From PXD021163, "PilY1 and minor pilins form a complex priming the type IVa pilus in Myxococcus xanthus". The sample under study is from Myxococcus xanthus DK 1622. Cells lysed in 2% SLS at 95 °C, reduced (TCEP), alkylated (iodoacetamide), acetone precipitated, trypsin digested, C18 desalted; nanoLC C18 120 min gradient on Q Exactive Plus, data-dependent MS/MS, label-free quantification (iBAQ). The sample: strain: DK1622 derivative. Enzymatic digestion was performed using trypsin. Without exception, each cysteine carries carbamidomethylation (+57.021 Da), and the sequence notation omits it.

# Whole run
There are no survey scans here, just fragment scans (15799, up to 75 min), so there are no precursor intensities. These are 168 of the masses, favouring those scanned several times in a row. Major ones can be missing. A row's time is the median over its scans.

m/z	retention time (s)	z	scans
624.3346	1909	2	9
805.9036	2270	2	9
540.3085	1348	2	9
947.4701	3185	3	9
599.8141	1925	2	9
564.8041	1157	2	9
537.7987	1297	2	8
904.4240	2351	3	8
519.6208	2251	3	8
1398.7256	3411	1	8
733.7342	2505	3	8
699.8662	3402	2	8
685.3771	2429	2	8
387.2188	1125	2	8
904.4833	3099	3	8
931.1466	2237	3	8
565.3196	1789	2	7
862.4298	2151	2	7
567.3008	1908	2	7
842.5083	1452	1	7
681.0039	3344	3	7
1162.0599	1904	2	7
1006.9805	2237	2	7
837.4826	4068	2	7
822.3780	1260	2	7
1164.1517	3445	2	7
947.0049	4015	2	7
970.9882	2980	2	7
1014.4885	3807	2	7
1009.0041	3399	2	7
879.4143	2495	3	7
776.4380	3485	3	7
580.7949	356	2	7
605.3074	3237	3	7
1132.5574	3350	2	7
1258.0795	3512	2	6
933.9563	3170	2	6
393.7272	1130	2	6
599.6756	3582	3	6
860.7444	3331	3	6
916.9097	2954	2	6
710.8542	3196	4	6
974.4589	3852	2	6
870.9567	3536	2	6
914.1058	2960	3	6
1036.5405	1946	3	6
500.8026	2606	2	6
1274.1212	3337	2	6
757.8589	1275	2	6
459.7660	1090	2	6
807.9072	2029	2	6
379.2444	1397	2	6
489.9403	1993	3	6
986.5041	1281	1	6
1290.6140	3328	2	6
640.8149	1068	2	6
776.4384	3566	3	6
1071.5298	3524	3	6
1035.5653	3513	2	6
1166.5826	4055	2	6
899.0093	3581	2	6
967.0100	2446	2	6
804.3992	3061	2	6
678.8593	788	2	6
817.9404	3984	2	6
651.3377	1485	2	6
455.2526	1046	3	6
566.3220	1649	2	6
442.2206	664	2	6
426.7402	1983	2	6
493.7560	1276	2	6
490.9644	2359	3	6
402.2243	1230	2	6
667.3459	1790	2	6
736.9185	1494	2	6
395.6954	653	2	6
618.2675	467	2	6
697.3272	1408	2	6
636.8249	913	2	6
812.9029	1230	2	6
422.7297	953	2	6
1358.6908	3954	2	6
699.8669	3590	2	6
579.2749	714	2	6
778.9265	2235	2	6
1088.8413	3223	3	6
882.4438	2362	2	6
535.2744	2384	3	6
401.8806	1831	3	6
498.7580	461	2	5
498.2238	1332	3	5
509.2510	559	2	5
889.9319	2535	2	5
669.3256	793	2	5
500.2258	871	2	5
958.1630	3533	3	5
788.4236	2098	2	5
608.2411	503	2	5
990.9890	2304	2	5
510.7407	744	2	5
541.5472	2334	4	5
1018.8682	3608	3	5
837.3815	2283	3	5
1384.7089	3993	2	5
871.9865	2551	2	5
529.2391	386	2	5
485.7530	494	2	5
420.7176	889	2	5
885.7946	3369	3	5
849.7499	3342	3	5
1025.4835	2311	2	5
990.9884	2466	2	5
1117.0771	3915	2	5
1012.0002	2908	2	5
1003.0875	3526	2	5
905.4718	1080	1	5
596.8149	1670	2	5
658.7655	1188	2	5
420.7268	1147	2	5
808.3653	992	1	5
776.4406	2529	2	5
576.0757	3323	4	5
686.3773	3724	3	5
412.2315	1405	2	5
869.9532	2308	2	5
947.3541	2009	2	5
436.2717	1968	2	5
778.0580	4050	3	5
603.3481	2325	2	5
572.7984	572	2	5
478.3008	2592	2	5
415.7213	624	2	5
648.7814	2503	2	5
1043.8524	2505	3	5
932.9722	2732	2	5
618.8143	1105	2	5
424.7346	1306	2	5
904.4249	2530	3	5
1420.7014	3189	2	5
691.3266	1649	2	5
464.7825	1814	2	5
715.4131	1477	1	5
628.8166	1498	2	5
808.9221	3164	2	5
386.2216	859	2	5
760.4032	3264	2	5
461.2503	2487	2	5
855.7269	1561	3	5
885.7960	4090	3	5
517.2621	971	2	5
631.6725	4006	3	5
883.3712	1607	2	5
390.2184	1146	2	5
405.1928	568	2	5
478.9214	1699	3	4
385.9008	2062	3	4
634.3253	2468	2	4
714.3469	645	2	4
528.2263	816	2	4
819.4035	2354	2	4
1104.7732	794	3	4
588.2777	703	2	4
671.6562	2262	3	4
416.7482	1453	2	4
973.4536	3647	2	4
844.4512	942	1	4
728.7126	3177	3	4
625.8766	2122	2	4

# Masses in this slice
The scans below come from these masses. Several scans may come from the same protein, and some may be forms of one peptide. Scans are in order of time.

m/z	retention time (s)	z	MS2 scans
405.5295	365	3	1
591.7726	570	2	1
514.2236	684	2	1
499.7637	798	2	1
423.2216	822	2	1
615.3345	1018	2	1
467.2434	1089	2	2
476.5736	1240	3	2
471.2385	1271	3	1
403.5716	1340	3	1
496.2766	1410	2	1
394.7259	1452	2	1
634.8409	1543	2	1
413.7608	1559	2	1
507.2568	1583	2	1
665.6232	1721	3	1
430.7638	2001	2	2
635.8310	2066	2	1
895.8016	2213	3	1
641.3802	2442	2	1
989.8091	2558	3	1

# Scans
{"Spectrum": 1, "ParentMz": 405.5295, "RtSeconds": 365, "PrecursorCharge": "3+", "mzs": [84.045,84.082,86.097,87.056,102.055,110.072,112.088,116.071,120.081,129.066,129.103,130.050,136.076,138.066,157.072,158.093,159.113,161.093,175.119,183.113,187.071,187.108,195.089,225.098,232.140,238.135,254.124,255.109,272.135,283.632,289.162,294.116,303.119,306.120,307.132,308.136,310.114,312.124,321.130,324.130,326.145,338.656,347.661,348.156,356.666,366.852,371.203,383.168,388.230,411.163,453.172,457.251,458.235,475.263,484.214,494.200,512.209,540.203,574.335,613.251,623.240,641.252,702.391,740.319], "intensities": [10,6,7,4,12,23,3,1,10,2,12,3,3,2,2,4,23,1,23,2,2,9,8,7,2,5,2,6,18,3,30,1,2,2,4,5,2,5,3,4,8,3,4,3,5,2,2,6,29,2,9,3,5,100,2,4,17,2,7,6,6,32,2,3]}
Possible peptides: {"TSHGEEVSVNR": "confident, 99%"}
Annotation:
  175.119 y1+
  289.162 y2+
  388.230 y3+
  475.263 y4+
  238.135 y4++
  574.335 y5+
  326.145 b3+
  383.168 b4+
  512.209 b5+
  641.252 b6+
  321.130 b6++
  740.319 b7+
  158.093 y1-NH3+
  272.135 y2-NH3+
  371.203 y3-NH3+
  457.251 y4-H2O+
  458.235 y4-NH3+
  308.136 b3-H2O+
  494.200 b5-H2O+
  623.240 b6-H2O+
  312.124 b6-H2O++
  161.093 a2+
  484.214 a5+
  159.113 internal VS-CO
  187.071 internal GE
  187.108 internal VS
  195.089 internal HG
  225.098 internal SH
  306.120 internal HGE-H2O
  324.130 internal HGE
  411.163 internal SHGE
  453.172 internal HGEE
  84.045 imm. E-H2O
  87.056 imm. N
  102.055 imm. E
  110.072 imm. H
  112.088 imm. R-NH3

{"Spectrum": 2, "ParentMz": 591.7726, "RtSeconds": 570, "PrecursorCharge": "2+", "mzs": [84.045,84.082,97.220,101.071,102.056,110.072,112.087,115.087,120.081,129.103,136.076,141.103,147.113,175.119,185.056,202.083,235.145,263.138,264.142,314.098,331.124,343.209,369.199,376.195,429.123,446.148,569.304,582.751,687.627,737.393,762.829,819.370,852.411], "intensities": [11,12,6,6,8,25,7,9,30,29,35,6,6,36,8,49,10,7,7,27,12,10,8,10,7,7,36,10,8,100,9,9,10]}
Possible peptides: {"SNEDPAPEAPR": "confident, 99%"}
Annotation:
  175.119 y1+
  343.209 y3+
  569.304 y5+
  737.393 y7+
  369.199 y7++
  852.411 y8+
  202.083 b2+
  331.124 b3+
  446.148 b4+
  185.056 b2-NH3+
  314.098 b3-NH3+
  429.123 b4-NH3+
  84.045 imm. E-H2O
  102.056 imm. E
  112.087 imm. R-NH3

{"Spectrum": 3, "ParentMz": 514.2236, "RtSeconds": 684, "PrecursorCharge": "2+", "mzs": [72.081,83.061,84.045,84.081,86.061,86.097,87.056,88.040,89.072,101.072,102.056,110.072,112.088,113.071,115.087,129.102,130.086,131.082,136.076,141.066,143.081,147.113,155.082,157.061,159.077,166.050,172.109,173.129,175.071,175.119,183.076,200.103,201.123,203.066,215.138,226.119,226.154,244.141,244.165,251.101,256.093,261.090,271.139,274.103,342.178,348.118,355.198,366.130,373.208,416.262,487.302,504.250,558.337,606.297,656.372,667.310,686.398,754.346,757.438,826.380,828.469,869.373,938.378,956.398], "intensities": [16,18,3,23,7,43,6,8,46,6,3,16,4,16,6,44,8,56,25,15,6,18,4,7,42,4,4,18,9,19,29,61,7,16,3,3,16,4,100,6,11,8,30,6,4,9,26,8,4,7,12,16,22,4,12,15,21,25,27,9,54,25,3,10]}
Possible peptides: {"ASDSYMEPK": "confident, 99%"}
Annotation:
  147.113 y1+
  244.165 y2+
  373.208 y3+
  504.250 y4+
  667.310 y5+
  754.346 y6+
  869.373 y7+
  956.398 y8+
  159.077 b2+
  274.103 b3+
  129.102 y1-H2O+
  130.086 y1-NH3+
  226.154 y2-H2O+
  355.198 y3-H2O+
  141.066 b2-H2O+
  256.093 b3-H2O+
  131.082 a2+
  348.118 internal DSY-H2O
  366.130 internal DSY
  84.045 imm. E-H2O
  84.081 imm. K-NH3
  88.040 imm. D
  102.056 imm. E
  136.076 imm. Y

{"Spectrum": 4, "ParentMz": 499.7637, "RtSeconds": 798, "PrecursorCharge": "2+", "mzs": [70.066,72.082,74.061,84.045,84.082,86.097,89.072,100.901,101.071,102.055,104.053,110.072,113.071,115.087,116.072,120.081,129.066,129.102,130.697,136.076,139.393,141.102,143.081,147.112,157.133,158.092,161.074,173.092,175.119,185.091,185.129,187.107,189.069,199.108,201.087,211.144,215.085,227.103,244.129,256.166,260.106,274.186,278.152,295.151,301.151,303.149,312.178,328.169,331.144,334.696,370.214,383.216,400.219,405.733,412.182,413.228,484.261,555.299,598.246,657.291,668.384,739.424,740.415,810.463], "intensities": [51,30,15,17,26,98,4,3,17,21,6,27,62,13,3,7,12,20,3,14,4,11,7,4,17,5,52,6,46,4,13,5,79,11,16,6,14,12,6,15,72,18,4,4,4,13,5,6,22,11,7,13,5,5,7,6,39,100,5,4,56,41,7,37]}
Possible peptides: {"GMAALATAHR": "confident, 99%"}
Annotation:
  175.119 y1+
  312.178 y2+
  383.216 y3+
  484.261 y4+
  555.299 y5+
  278.152 y5++
  668.384 y6+
  334.696 y6++
  739.424 y7+
  370.214 y7++
  810.463 y8+
  405.733 y8++
  189.069 b2+
  260.106 b3+
  331.144 b4+
  158.092 y1-NH3+
  295.151 y2-NH3+
  161.074 a2+
  303.149 a4+
  115.087 internal AA-CO
  143.081 internal AA
  157.133 internal AL-CO
  173.092 internal AT
  185.129 internal AL
  244.129 internal ATA
  256.166 internal AAL
  74.061 imm. T
  86.097 imm. L/I
  104.053 imm. M
  110.072 imm. H

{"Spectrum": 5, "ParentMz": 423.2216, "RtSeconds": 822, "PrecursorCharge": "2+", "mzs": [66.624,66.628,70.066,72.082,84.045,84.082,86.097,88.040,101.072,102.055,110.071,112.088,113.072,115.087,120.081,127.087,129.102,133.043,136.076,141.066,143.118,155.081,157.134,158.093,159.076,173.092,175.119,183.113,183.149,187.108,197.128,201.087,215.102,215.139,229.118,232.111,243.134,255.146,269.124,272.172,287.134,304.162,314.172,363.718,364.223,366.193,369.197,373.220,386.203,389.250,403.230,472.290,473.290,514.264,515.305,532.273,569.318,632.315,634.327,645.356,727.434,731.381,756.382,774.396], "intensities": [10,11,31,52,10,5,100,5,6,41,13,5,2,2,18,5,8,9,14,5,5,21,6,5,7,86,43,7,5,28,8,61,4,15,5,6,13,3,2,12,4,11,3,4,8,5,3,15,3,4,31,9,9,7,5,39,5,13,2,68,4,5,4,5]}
Possible peptides: {"AELEVER": "confident, 99%"}
Annotation:
  175.119 y1+
  304.162 y2+
  403.230 y3+
  532.273 y4+
  645.356 y5+
  774.396 y6+
  201.087 b2+
  314.172 b3+
  158.093 y1-NH3+
  287.134 y2-NH3+
  386.203 y3-NH3+
  514.264 y4-H2O+
  756.382 y6-H2O+
  173.092 a2+
  215.139 internal EL-CO
  229.118 internal EV
  243.134 internal EL
  72.082 imm. V
  84.045 imm. E-H2O
  86.097 imm. L/I
  102.055 imm. E
  112.088 imm. R-NH3

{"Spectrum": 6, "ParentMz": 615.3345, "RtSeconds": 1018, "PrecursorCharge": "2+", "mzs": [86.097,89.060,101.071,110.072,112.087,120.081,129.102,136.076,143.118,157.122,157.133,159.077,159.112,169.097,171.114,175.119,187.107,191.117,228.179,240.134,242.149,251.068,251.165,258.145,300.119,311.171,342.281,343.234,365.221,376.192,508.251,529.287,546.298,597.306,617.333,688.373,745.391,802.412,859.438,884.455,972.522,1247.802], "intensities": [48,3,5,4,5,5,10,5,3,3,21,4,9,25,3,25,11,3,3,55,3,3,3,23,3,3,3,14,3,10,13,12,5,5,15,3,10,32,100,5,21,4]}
Possible peptides: {"VSAIGGGAAAVGGSR": "confident, 99%"}
Annotation:
  175.119 y1+
  376.192 y4+
  546.298 y6+
  617.333 y7+
  688.373 y8+
  745.391 y9+
  802.412 y10+
  859.438 y11+
  972.522 y12+
  187.107 b2+
  258.145 b3+
  169.097 b2-H2O+
  240.134 b3-H2O+
  159.112 a2+
  143.118 internal IG-CO
  159.077 internal SA
  171.114 internal IG
  242.149 internal AIG
  86.097 imm. L/I
  112.087 imm. R-NH3

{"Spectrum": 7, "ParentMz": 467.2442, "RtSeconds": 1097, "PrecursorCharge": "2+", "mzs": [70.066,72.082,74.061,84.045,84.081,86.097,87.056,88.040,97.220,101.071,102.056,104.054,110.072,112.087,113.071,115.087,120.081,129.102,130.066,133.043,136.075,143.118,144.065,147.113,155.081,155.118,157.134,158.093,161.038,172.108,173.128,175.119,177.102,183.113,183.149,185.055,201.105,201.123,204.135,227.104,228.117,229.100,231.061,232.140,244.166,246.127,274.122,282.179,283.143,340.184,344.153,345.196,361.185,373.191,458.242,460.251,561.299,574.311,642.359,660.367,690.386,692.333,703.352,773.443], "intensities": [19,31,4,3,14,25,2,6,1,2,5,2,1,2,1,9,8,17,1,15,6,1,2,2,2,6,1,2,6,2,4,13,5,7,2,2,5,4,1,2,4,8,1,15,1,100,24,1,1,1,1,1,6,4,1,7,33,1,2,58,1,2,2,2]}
Possible peptides: {"CIVTVEGR": "confident, 99%"}
Annotation:
  175.119 y1+
  232.140 y2+
  361.185 y3+
  460.251 y4+
  561.299 y5+
  660.367 y6+
  274.122 b2+
  373.191 b3+
  158.093 y1-NH3+
  344.153 y3-NH3+
  642.359 y6-H2O+
  133.043 a1+
  246.127 a2+
  345.196 a3+
  458.242 precursor-H2O++
  173.128 internal VT-CO
  183.113 internal VT-H2O
  201.123 internal VT
  72.082 imm. V
  74.061 imm. T
  84.045 imm. E-H2O
  86.097 imm. L/I
  102.056 imm. E
  112.087 imm. R-NH3

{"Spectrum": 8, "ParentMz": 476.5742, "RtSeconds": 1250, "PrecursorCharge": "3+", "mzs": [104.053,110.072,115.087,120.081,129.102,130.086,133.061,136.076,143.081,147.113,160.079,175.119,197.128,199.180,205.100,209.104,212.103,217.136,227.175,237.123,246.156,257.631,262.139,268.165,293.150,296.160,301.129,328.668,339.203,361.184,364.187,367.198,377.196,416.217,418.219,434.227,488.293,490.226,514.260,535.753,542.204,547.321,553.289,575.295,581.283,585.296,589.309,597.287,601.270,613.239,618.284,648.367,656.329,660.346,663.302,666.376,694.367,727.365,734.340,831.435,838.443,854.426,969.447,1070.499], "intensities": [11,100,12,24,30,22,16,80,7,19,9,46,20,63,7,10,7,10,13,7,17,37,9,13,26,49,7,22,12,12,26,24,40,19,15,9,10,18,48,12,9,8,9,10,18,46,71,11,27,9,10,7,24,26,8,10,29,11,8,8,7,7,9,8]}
Possible peptides: {"IIMTDGHAPGPYR": "confident, 98%"}
Annotation:
  175.119 y1+
  589.309 y5+
  660.346 y6+
  854.426 y8+
  969.447 y9+
  1070.499 y10+
  535.753 y10++
  601.270 y11++
  227.175 b2+
  199.180 a2+
  104.053 imm. M
  110.072 imm. H
  136.076 imm. Y
Likely also present: RFNYLHYTADK/3 at m/z 476.57, with y1+ 147.113, y2+ 262.139, b3+ 418.219, y4+ 434.227, b4+ 581.283, y5+ 597.287, b5+ 694.367

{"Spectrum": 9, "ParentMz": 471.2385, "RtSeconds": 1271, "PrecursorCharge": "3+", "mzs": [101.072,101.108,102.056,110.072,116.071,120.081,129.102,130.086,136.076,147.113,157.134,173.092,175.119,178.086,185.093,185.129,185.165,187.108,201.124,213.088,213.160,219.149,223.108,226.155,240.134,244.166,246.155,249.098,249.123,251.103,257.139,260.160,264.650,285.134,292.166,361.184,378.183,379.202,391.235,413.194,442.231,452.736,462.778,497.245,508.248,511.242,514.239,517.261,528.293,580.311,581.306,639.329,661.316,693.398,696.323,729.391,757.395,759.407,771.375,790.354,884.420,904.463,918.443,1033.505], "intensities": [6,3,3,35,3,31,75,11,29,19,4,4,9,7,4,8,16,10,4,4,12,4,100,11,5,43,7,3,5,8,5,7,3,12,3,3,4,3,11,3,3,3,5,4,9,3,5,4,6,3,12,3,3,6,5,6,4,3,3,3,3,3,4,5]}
Possible peptides: {"SYKEFTQHFPK": "probable, 90%"}
Annotation:
  147.113 y1+
  244.166 y2+
  391.235 y3+
  528.293 y4+
  264.650 y4++
  757.395 y6+
  904.463 y7+
  452.736 y7++
  1033.505 y8+
  517.261 y8++
  581.306 y9++
  442.231 y10+++
  251.103 b2+
  379.202 b3+
  508.248 b4+
  884.420 b7+
  511.242 b8++
  129.102 y1-H2O+
  130.086 y1-NH3+
  226.155 y2-H2O+
  639.329 y5-NH3+
  361.184 b3-H2O+
  223.108 a2+
  249.123 internal FT
  257.139 internal HF-CO
  285.134 internal HF
  292.166 internal YK
  413.194 internal QHF
  514.239 internal FTQH
  101.072 imm. Q
  101.108 imm. K
  102.056 imm. E
  110.072 imm. H
  120.081 imm. F
  136.076 imm. Y

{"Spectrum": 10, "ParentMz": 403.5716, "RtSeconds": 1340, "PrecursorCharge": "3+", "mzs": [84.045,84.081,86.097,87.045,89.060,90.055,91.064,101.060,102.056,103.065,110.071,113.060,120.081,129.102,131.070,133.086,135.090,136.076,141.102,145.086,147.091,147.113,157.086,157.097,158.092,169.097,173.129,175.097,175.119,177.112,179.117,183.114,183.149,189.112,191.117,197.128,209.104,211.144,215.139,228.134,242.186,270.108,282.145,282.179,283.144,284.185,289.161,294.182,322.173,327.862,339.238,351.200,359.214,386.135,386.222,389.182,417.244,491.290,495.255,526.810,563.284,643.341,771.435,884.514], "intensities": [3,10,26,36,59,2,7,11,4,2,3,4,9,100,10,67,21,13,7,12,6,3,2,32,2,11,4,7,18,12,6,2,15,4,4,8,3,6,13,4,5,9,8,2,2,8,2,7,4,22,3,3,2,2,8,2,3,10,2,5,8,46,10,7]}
Possible peptides: {"GVAPLKPELER": "confident, 99%"}
Annotation:
  175.119 y1+
  417.244 y3+
  643.341 y5+
  322.173 y5++
  771.435 y6+
  386.222 y6++
  884.514 y7+
  491.290 y8++
  327.862 y8+++
  526.810 y9++
  157.097 b2+
  228.134 b3+
  158.092 y1-NH3+
  129.102 a2+
  282.179 internal APL
  339.238 internal PLK
  84.045 imm. E-H2O
  84.081 imm. K-NH3
  86.097 imm. L/I
  102.056 imm. E

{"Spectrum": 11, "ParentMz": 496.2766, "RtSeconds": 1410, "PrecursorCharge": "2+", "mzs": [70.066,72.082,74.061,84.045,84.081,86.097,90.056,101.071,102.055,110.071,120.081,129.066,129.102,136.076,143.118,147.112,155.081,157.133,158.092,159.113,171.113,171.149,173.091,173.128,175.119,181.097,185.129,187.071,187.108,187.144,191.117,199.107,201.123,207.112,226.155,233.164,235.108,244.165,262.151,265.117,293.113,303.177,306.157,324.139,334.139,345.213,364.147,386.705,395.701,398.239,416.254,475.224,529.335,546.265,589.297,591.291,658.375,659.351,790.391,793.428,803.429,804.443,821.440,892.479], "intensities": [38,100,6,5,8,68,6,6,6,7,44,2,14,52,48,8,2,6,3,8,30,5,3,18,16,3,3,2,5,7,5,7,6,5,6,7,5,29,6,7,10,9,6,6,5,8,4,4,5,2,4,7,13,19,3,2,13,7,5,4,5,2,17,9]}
Possible peptides: {"VAYEIATPK": "confident, 99%"}
Annotation:
  147.112 y1+
  244.165 y2+
  345.213 y3+
  416.254 y4+
  529.335 y5+
  658.375 y6+
  821.440 y7+
  892.479 y8+
  171.113 b2+
  129.102 y1-H2O+
  226.155 y2-H2O+
  398.239 y4-H2O+
  803.429 y7-H2O+
  143.118 a2+
  155.081 internal AT-H2O
  157.133 internal IA-CO
  173.091 internal AT
  181.097 internal TP-H2O
  185.129 internal IA
  199.107 internal TP
  207.112 internal AY-CO
  235.108 internal AY
  265.117 internal YE-CO
  293.113 internal YE
  364.147 internal AYE
  70.066 imm. P
  72.082 imm. V
  74.061 imm. T
  84.045 imm. E-H2O
  84.081 imm. K-NH3
  86.097 imm. L/I
  102.055 imm. E
  136.076 imm. Y
Likely also present: ADFLAGDAGR/2 at m/z 496.74, with y1+ 175.119, b2+ 187.071, y3+ 303.177, b3+ 334.139, y5+ 475.224, y6+ 546.265, y7+ 659.351

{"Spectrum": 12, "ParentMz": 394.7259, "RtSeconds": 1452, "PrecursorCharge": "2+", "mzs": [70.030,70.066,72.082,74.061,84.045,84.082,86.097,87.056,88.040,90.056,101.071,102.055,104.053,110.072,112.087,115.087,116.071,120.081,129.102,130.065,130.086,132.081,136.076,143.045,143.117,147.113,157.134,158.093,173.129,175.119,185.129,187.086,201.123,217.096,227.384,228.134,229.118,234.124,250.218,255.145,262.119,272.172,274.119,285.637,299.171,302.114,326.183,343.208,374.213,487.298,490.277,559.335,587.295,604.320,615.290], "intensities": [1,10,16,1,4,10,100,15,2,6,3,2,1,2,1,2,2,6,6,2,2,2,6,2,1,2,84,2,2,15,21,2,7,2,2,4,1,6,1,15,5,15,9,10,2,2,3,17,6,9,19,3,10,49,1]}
Possible peptides: {"ALNFAPR": "confident, 99%"}
Annotation:
  175.119 y1+
  272.172 y2+
  343.208 y3+
  490.277 y4+
  604.320 y5+
  185.129 b2+
  299.171 b3+
  158.093 y1-NH3+
  255.145 y2-NH3+
  326.183 y3-NH3+
  587.295 y5-NH3+
  157.134 a2+
  228.134 internal LN
  234.124 internal NF-CO
  262.119 internal NF
  70.066 imm. P
  86.097 imm. L/I
  87.056 imm. N
  112.087 imm. R-NH3
  120.081 imm. F

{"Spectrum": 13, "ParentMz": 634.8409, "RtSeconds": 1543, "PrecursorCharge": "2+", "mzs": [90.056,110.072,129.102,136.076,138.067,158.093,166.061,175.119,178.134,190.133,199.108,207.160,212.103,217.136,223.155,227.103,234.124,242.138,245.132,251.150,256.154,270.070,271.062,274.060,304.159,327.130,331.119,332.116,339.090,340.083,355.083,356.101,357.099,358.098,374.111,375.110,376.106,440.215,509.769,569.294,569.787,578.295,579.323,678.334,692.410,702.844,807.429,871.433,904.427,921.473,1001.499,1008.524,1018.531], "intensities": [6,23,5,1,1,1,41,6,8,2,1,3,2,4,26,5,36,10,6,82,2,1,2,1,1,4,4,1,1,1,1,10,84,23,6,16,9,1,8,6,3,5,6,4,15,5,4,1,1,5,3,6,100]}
Possible peptides: {"LHPNDLGYIAR": "confident, 99%"}
Annotation:
  175.119 y1+
  579.323 y5+
  692.410 y6+
  807.429 y7+
  921.473 y8+
  1018.531 y9+
  509.769 y9++
  578.295 y10++
  251.150 b2+
  158.093 y1-NH3+
  1001.499 y9-NH3+
  569.294 y10-H2O++
  569.787 y10-NH3++
  223.155 a2+
  212.103 internal PN
  327.130 internal PND
  440.215 internal PNDL
  110.072 imm. H
  136.076 imm. Y

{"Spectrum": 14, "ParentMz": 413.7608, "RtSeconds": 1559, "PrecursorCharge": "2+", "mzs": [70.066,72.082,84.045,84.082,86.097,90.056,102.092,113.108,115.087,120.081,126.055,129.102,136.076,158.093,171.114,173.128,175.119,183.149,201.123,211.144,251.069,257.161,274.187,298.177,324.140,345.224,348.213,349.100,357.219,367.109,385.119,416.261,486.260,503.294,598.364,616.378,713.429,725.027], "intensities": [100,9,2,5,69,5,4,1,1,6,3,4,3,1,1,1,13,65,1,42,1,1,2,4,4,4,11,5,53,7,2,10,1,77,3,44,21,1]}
Possible peptides: {"LPLSAAVR": "confident, 99%"}
Annotation:
  175.119 y1+
  274.187 y2+
  345.224 y3+
  416.261 y4+
  503.294 y5+
  616.378 y6+
  713.429 y7+
  357.219 y7++
  211.144 b2+
  158.093 y1-NH3+
  257.161 y2-NH3+
  598.364 y6-H2O+
  348.213 y7-H2O++
  183.149 a2+
  171.114 internal AV
  173.128 internal LS-CO
  201.123 internal LS
  298.177 internal PLS
  70.066 imm. P
  72.082 imm. V
  86.097 imm. L/I

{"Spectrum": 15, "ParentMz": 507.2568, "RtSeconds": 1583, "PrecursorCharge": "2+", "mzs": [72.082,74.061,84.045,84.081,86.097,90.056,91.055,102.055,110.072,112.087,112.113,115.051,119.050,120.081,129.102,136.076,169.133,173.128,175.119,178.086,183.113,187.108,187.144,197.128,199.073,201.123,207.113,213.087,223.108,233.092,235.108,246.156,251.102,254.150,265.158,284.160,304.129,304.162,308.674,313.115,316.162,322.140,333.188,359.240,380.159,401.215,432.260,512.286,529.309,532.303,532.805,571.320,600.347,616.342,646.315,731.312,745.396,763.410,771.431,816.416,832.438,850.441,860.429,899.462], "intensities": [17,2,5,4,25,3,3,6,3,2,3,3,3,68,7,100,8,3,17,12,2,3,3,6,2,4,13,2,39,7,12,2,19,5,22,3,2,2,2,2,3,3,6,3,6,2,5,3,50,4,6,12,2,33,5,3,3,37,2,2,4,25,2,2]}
Possible peptides: {"YSFSPVSAR": "confident, 99%"}
Annotation:
  175.119 y1+
  246.156 y2+
  333.188 y3+
  432.260 y4+
  529.309 y5+
  265.158 y5++
  616.342 y6+
  308.674 y6++
  763.410 y7+
  850.441 y8+
  251.102 b2+
  316.162 y3-NH3+
  512.286 y5-NH3+
  745.396 y7-H2O+
  832.438 y8-H2O+
  233.092 b2-H2O+
  380.159 b3-H2O+
  223.108 a2+
  169.133 internal PV-CO
  187.108 internal VS
  197.128 internal PV
  207.113 internal SF-CO
  235.108 internal SF
  284.160 internal SPV
  304.129 internal SFS-H2O
  322.140 internal SFS
  72.082 imm. V
  112.087 imm. R-NH3
  120.081 imm. F
  136.076 imm. Y

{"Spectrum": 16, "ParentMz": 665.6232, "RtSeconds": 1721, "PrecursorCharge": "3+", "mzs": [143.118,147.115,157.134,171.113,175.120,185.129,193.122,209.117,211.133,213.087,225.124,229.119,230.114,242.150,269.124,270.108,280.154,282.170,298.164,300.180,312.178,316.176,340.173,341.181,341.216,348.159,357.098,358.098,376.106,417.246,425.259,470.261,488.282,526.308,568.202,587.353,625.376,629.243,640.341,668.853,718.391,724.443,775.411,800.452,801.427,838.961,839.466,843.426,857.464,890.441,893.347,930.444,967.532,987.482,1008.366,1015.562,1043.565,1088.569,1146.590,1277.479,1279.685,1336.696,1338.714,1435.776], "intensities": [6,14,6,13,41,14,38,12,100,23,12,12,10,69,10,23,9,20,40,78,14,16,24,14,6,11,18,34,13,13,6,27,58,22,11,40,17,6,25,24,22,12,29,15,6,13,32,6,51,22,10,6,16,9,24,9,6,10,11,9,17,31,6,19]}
Possible peptides: {"YYNHDAEDPDGMVALER": "confident, 99%"}
Annotation:
  175.120 y1+
  417.246 y3+
  488.282 y4+
  587.353 y5+
  718.391 y6+
  775.411 y7+
  890.441 y8+
  987.482 y9+
  893.347 b7+
  1008.366 b8+
  1277.479 b11+
  270.108 internal PDG

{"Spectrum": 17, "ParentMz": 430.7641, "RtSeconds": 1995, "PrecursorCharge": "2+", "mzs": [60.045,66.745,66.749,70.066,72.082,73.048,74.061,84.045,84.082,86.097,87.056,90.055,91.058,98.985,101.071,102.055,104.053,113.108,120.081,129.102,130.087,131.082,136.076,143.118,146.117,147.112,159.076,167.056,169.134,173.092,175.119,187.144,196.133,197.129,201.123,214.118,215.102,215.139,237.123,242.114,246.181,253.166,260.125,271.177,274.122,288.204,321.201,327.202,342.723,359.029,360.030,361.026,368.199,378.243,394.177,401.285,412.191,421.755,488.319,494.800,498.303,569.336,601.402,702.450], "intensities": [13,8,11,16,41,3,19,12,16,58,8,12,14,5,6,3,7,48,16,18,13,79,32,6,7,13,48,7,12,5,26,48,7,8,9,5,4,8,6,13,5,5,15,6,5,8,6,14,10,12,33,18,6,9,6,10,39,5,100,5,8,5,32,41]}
Possible peptides: {"SATISLLR": "confident, 99%"}
Annotation:
  175.119 y1+
  288.204 y2+
  401.285 y3+
  488.319 y4+
  601.402 y5+
  702.450 y6+
  159.076 b2+
  260.125 b3+
  271.177 y2-NH3+
  342.723 y6-H2O++
  378.243 y7-H2O++
  242.114 b3-H2O+
  60.045 a1+
  131.082 a2+
  421.755 precursor-H2O++
  173.092 internal AT
  187.144 internal TI-CO
  197.129 internal TI-H2O
  201.123 internal IS
  215.139 internal TI
  74.061 imm. T
  86.097 imm. L/I

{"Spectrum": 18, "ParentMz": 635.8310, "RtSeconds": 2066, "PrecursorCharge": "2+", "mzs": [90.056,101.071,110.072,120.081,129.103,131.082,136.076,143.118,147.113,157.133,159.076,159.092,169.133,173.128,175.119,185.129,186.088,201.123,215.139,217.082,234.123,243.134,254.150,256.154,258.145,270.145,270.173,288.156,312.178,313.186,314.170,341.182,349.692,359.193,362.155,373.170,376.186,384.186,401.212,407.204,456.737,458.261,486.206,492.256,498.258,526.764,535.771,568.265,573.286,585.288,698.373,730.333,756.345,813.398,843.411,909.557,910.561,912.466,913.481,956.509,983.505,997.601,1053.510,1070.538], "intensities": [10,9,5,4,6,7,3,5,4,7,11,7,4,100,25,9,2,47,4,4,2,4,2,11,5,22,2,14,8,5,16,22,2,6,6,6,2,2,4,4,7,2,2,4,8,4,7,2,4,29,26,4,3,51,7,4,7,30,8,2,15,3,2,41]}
Possible peptides: {"SLSAVDISWHR": "confident, 99%"}
Annotation:
  175.119 y1+
  312.178 y2+
  498.258 y3+
  585.288 y4+
  698.373 y5+
  349.692 y5++
  813.398 y6+
  407.204 y6++
  912.466 y7+
  456.737 y7++
  983.505 y8+
  492.256 y8++
  1070.538 y9+
  535.771 y9++
  201.123 b2+
  288.156 b3+
  359.193 b4+
  458.261 b5+
  573.286 b6+
  568.265 y4-NH3+
  1053.510 y9-NH3+
  526.764 y9-H2O++
  270.145 b3-H2O+
  341.182 b4-H2O+
  173.128 a2+
  131.082 internal SA-CO
  159.076 internal SA
  258.145 internal SAV
  373.170 internal SAVD
  110.072 imm. H
  159.092 imm. W

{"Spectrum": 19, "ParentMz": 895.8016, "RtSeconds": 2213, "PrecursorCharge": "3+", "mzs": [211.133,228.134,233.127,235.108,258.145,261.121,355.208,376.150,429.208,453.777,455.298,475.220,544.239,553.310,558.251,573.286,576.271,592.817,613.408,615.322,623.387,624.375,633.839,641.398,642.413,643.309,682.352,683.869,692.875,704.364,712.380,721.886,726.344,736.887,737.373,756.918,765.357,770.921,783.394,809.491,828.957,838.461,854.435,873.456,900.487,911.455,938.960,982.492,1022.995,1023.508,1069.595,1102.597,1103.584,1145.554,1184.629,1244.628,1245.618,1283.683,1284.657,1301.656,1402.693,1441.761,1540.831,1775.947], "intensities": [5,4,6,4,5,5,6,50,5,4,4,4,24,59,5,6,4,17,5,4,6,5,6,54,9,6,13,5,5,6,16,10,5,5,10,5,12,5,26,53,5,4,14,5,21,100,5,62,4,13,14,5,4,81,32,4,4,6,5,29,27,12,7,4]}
Possible peptides: {"KVLNSVPAPYDVTGVYAGATEPTHAK": "confident, 99%"}
Annotation:
  355.208 y3+
  553.310 y5+
  682.352 y6+
  783.394 y7+
  854.435 y8+
  911.455 y9+
  982.492 y10+
  1145.554 y11+
  573.286 y11++
  1244.628 y12+
  1301.656 y13+
  1402.693 y14+
  938.960 y18++
  1022.995 y20++
  455.298 b4+
  641.398 b6+
  809.491 b8+
  453.777 b9++
  1069.595 b10+
  1184.629 b11+
  592.817 b11++
  1283.683 b12+
  692.875 b13++
  1441.761 b14+
  1540.831 b15+
  770.921 b15++
  623.387 b6-H2O+
  624.375 b6-NH3+
  633.839 b12-NH3++
  683.869 b13-H2O++
  712.380 b14-H2O++
  228.134 internal LN
  233.127 internal PY-CO
  235.108 internal YA
  258.145 internal VTG
  261.121 internal PY
  376.150 internal PYD
  475.220 internal PYDV
  544.239 internal PAPYD
  643.309 internal PAPYDV

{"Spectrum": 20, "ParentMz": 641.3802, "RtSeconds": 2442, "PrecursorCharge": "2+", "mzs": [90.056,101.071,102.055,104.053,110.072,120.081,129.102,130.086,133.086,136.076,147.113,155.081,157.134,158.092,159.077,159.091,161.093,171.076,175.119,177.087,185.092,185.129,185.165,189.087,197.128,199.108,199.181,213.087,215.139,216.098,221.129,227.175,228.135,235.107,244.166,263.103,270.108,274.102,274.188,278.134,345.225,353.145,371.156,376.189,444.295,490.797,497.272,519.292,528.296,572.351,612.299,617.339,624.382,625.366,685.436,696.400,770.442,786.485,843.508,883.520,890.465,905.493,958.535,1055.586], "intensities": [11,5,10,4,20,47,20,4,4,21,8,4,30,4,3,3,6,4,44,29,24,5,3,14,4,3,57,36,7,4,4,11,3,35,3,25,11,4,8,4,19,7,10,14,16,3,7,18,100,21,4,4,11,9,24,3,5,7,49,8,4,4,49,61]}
Possible peptides: {"LLPDGTLQVAVR": "confident, 99%"}
Annotation:
  175.119 y1+
  274.188 y2+
  345.225 y3+
  444.295 y4+
  572.351 y5+
  685.436 y6+
  786.485 y7+
  843.508 y8+
  958.535 y9+
  1055.586 y10+
  528.296 y10++
  227.175 b2+
  158.092 y1-NH3+
  519.292 y10-H2O++
  199.181 a2+
  159.077 internal GT
  185.092 internal PD-CO
  197.128 internal TL-H2O
  213.087 internal PD
  215.139 internal TL
  228.135 internal QV
  270.108 internal PDG
  274.102 internal DGT
  371.156 internal PDGT
  612.299 internal PDGTLQ
  101.071 imm. Q

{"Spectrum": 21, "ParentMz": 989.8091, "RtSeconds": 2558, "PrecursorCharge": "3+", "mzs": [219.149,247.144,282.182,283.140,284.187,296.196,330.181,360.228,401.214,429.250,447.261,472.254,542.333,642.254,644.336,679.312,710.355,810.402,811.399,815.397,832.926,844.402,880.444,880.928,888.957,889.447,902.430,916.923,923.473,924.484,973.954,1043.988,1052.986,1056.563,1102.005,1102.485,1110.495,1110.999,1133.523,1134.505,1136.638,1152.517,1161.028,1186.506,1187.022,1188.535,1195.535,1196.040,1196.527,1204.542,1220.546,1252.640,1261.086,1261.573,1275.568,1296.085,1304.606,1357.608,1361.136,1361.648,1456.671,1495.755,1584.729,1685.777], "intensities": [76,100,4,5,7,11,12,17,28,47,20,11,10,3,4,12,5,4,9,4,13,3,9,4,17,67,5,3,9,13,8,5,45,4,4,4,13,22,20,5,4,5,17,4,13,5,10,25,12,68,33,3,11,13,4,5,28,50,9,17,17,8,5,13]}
Possible peptides: {"FVISISTDGTNFTQVHSGSSSGNTAAPER": "confident, 99%"}
Annotation:
  401.214 y3+
  472.254 y4+
  644.336 y6+
  815.397 y8+
  902.430 y9+
  1133.523 y12+
  1220.546 y13+
  1357.608 y14+
  679.312 y14++
  1456.671 y15+
  1584.729 y16+
  1685.777 y17+
  916.923 y18++
  973.954 y19++
  1052.986 y21++
  1110.495 y22++
  1161.028 y23++
  1204.542 y24++
  1261.086 y25++
  1304.606 y26++
  1361.136 y27++
  247.144 b2+
  360.228 b3+
  447.261 b4+
  1043.988 y21-H2O++
  1102.005 y22-NH3++
  1152.517 y23-NH3++
  1195.535 y24-H2O++
  1196.040 y24-NH3++
  1296.085 y26-NH3++
  429.250 b4-H2O+
  542.333 b5-H2O+
  1275.568 b26-NH3++
  219.149 a2+
  1110.999 y22++ iso1
  1361.648 y27++ iso1

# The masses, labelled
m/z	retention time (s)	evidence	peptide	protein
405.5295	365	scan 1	TSHGEEVSVNR	LarA-like N-terminal domain-containing protein (Q1DC42)
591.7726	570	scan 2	SNEDPAPEAPR	Uncharacterized protein (Q1CVP9)
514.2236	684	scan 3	ASDSYMEPK	LarA-like N-terminal domain-containing protein (Q1DC42)
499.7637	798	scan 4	GMAALATAHR	thiL
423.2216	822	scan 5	AELEVER	thiL
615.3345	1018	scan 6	VSAIGGGAAAVGGSR	Uncharacterized protein (Q1CVP9)
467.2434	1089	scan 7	CIVTVEGR	TonB protein (Q1DCB7)
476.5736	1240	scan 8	IIMTDGHAPGPYR	Peptidase, M13 (Neprilysin) family (Q1D6T6)
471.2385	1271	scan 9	SYKEFTQHFPK	glpK
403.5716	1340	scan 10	GVAPLKPELER	Peptidase, M13 (Neprilysin) family (Q1D6T6)
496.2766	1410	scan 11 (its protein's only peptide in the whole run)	VAYEIATPK	Na+/H+ ion antiporter (Q1D5N1) (rests on one peptide)
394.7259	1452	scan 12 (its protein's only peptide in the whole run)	ALNFAPR	StkC (Q1D6Q1) (rests on one peptide)
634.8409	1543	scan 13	LHPNDLGYIAR	alkK
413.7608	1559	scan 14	LPLSAAVR	thiL
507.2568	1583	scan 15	YSFSPVSAR	F5/8 type C domain protein (Q1D2Q3)
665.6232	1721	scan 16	YYNHDAEDPDGMVALER	LarA-like N-terminal domain-containing protein (Q1DC42)
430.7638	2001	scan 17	SATISLLR	LarA-like N-terminal domain-containing protein (Q1DC42)
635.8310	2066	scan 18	SLSAVDISWHR	F5/8 type C domain protein (Q1D2Q3)
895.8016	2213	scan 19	KVLNSVPAPYDVTGVYAGATEPTHAK	LarA-like N-terminal domain-containing protein (Q1DC42)
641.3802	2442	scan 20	LLPDGTLQVAVR	Lipid/polyisoprenoid-binding YceI-like domain-containing protein (Q1CVT4)
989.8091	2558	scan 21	FVISISTDGTNFTQVHSGSSSGNTAAPER	F5/8 type C domain protein (Q1D2Q3)

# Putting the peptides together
- Scans 1, 3, 16, 17 and 19: 5 peptides of LarA-like N-terminal domain-containing protein (MXAN_1529, Q1DC42). These scans cover residues 159-186, 232-240, 312-337 and 519-526 of its 536 residues.
- Scans 2 and 6: 2 peptides of Uncharacterized protein (MXAN_7418, Q1CVP9). These scans cover residues 32-42 and 345-359 of its 415 residues.
- Scans 4, 5 and 14: 3 peptides of Thiamine-monophosphate kinase (thiL, Q1CXQ9). These scans cover residues 104-113 and 224-238 of its 315 residues.
- Scans 8 and 10: 2 peptides of Peptidase, M13 (Neprilysin) family (MXAN_3440, Q1D6T6). These scans cover residues 149-159 and 669-681 of its 714 residues.
- Scans 15, 18 and 21: 3 peptides of F5/8 type C domain protein (MXAN_4914, Q1D2Q3). These scans cover residues 83-93, 101-129 and 265-273 of its 572 residues.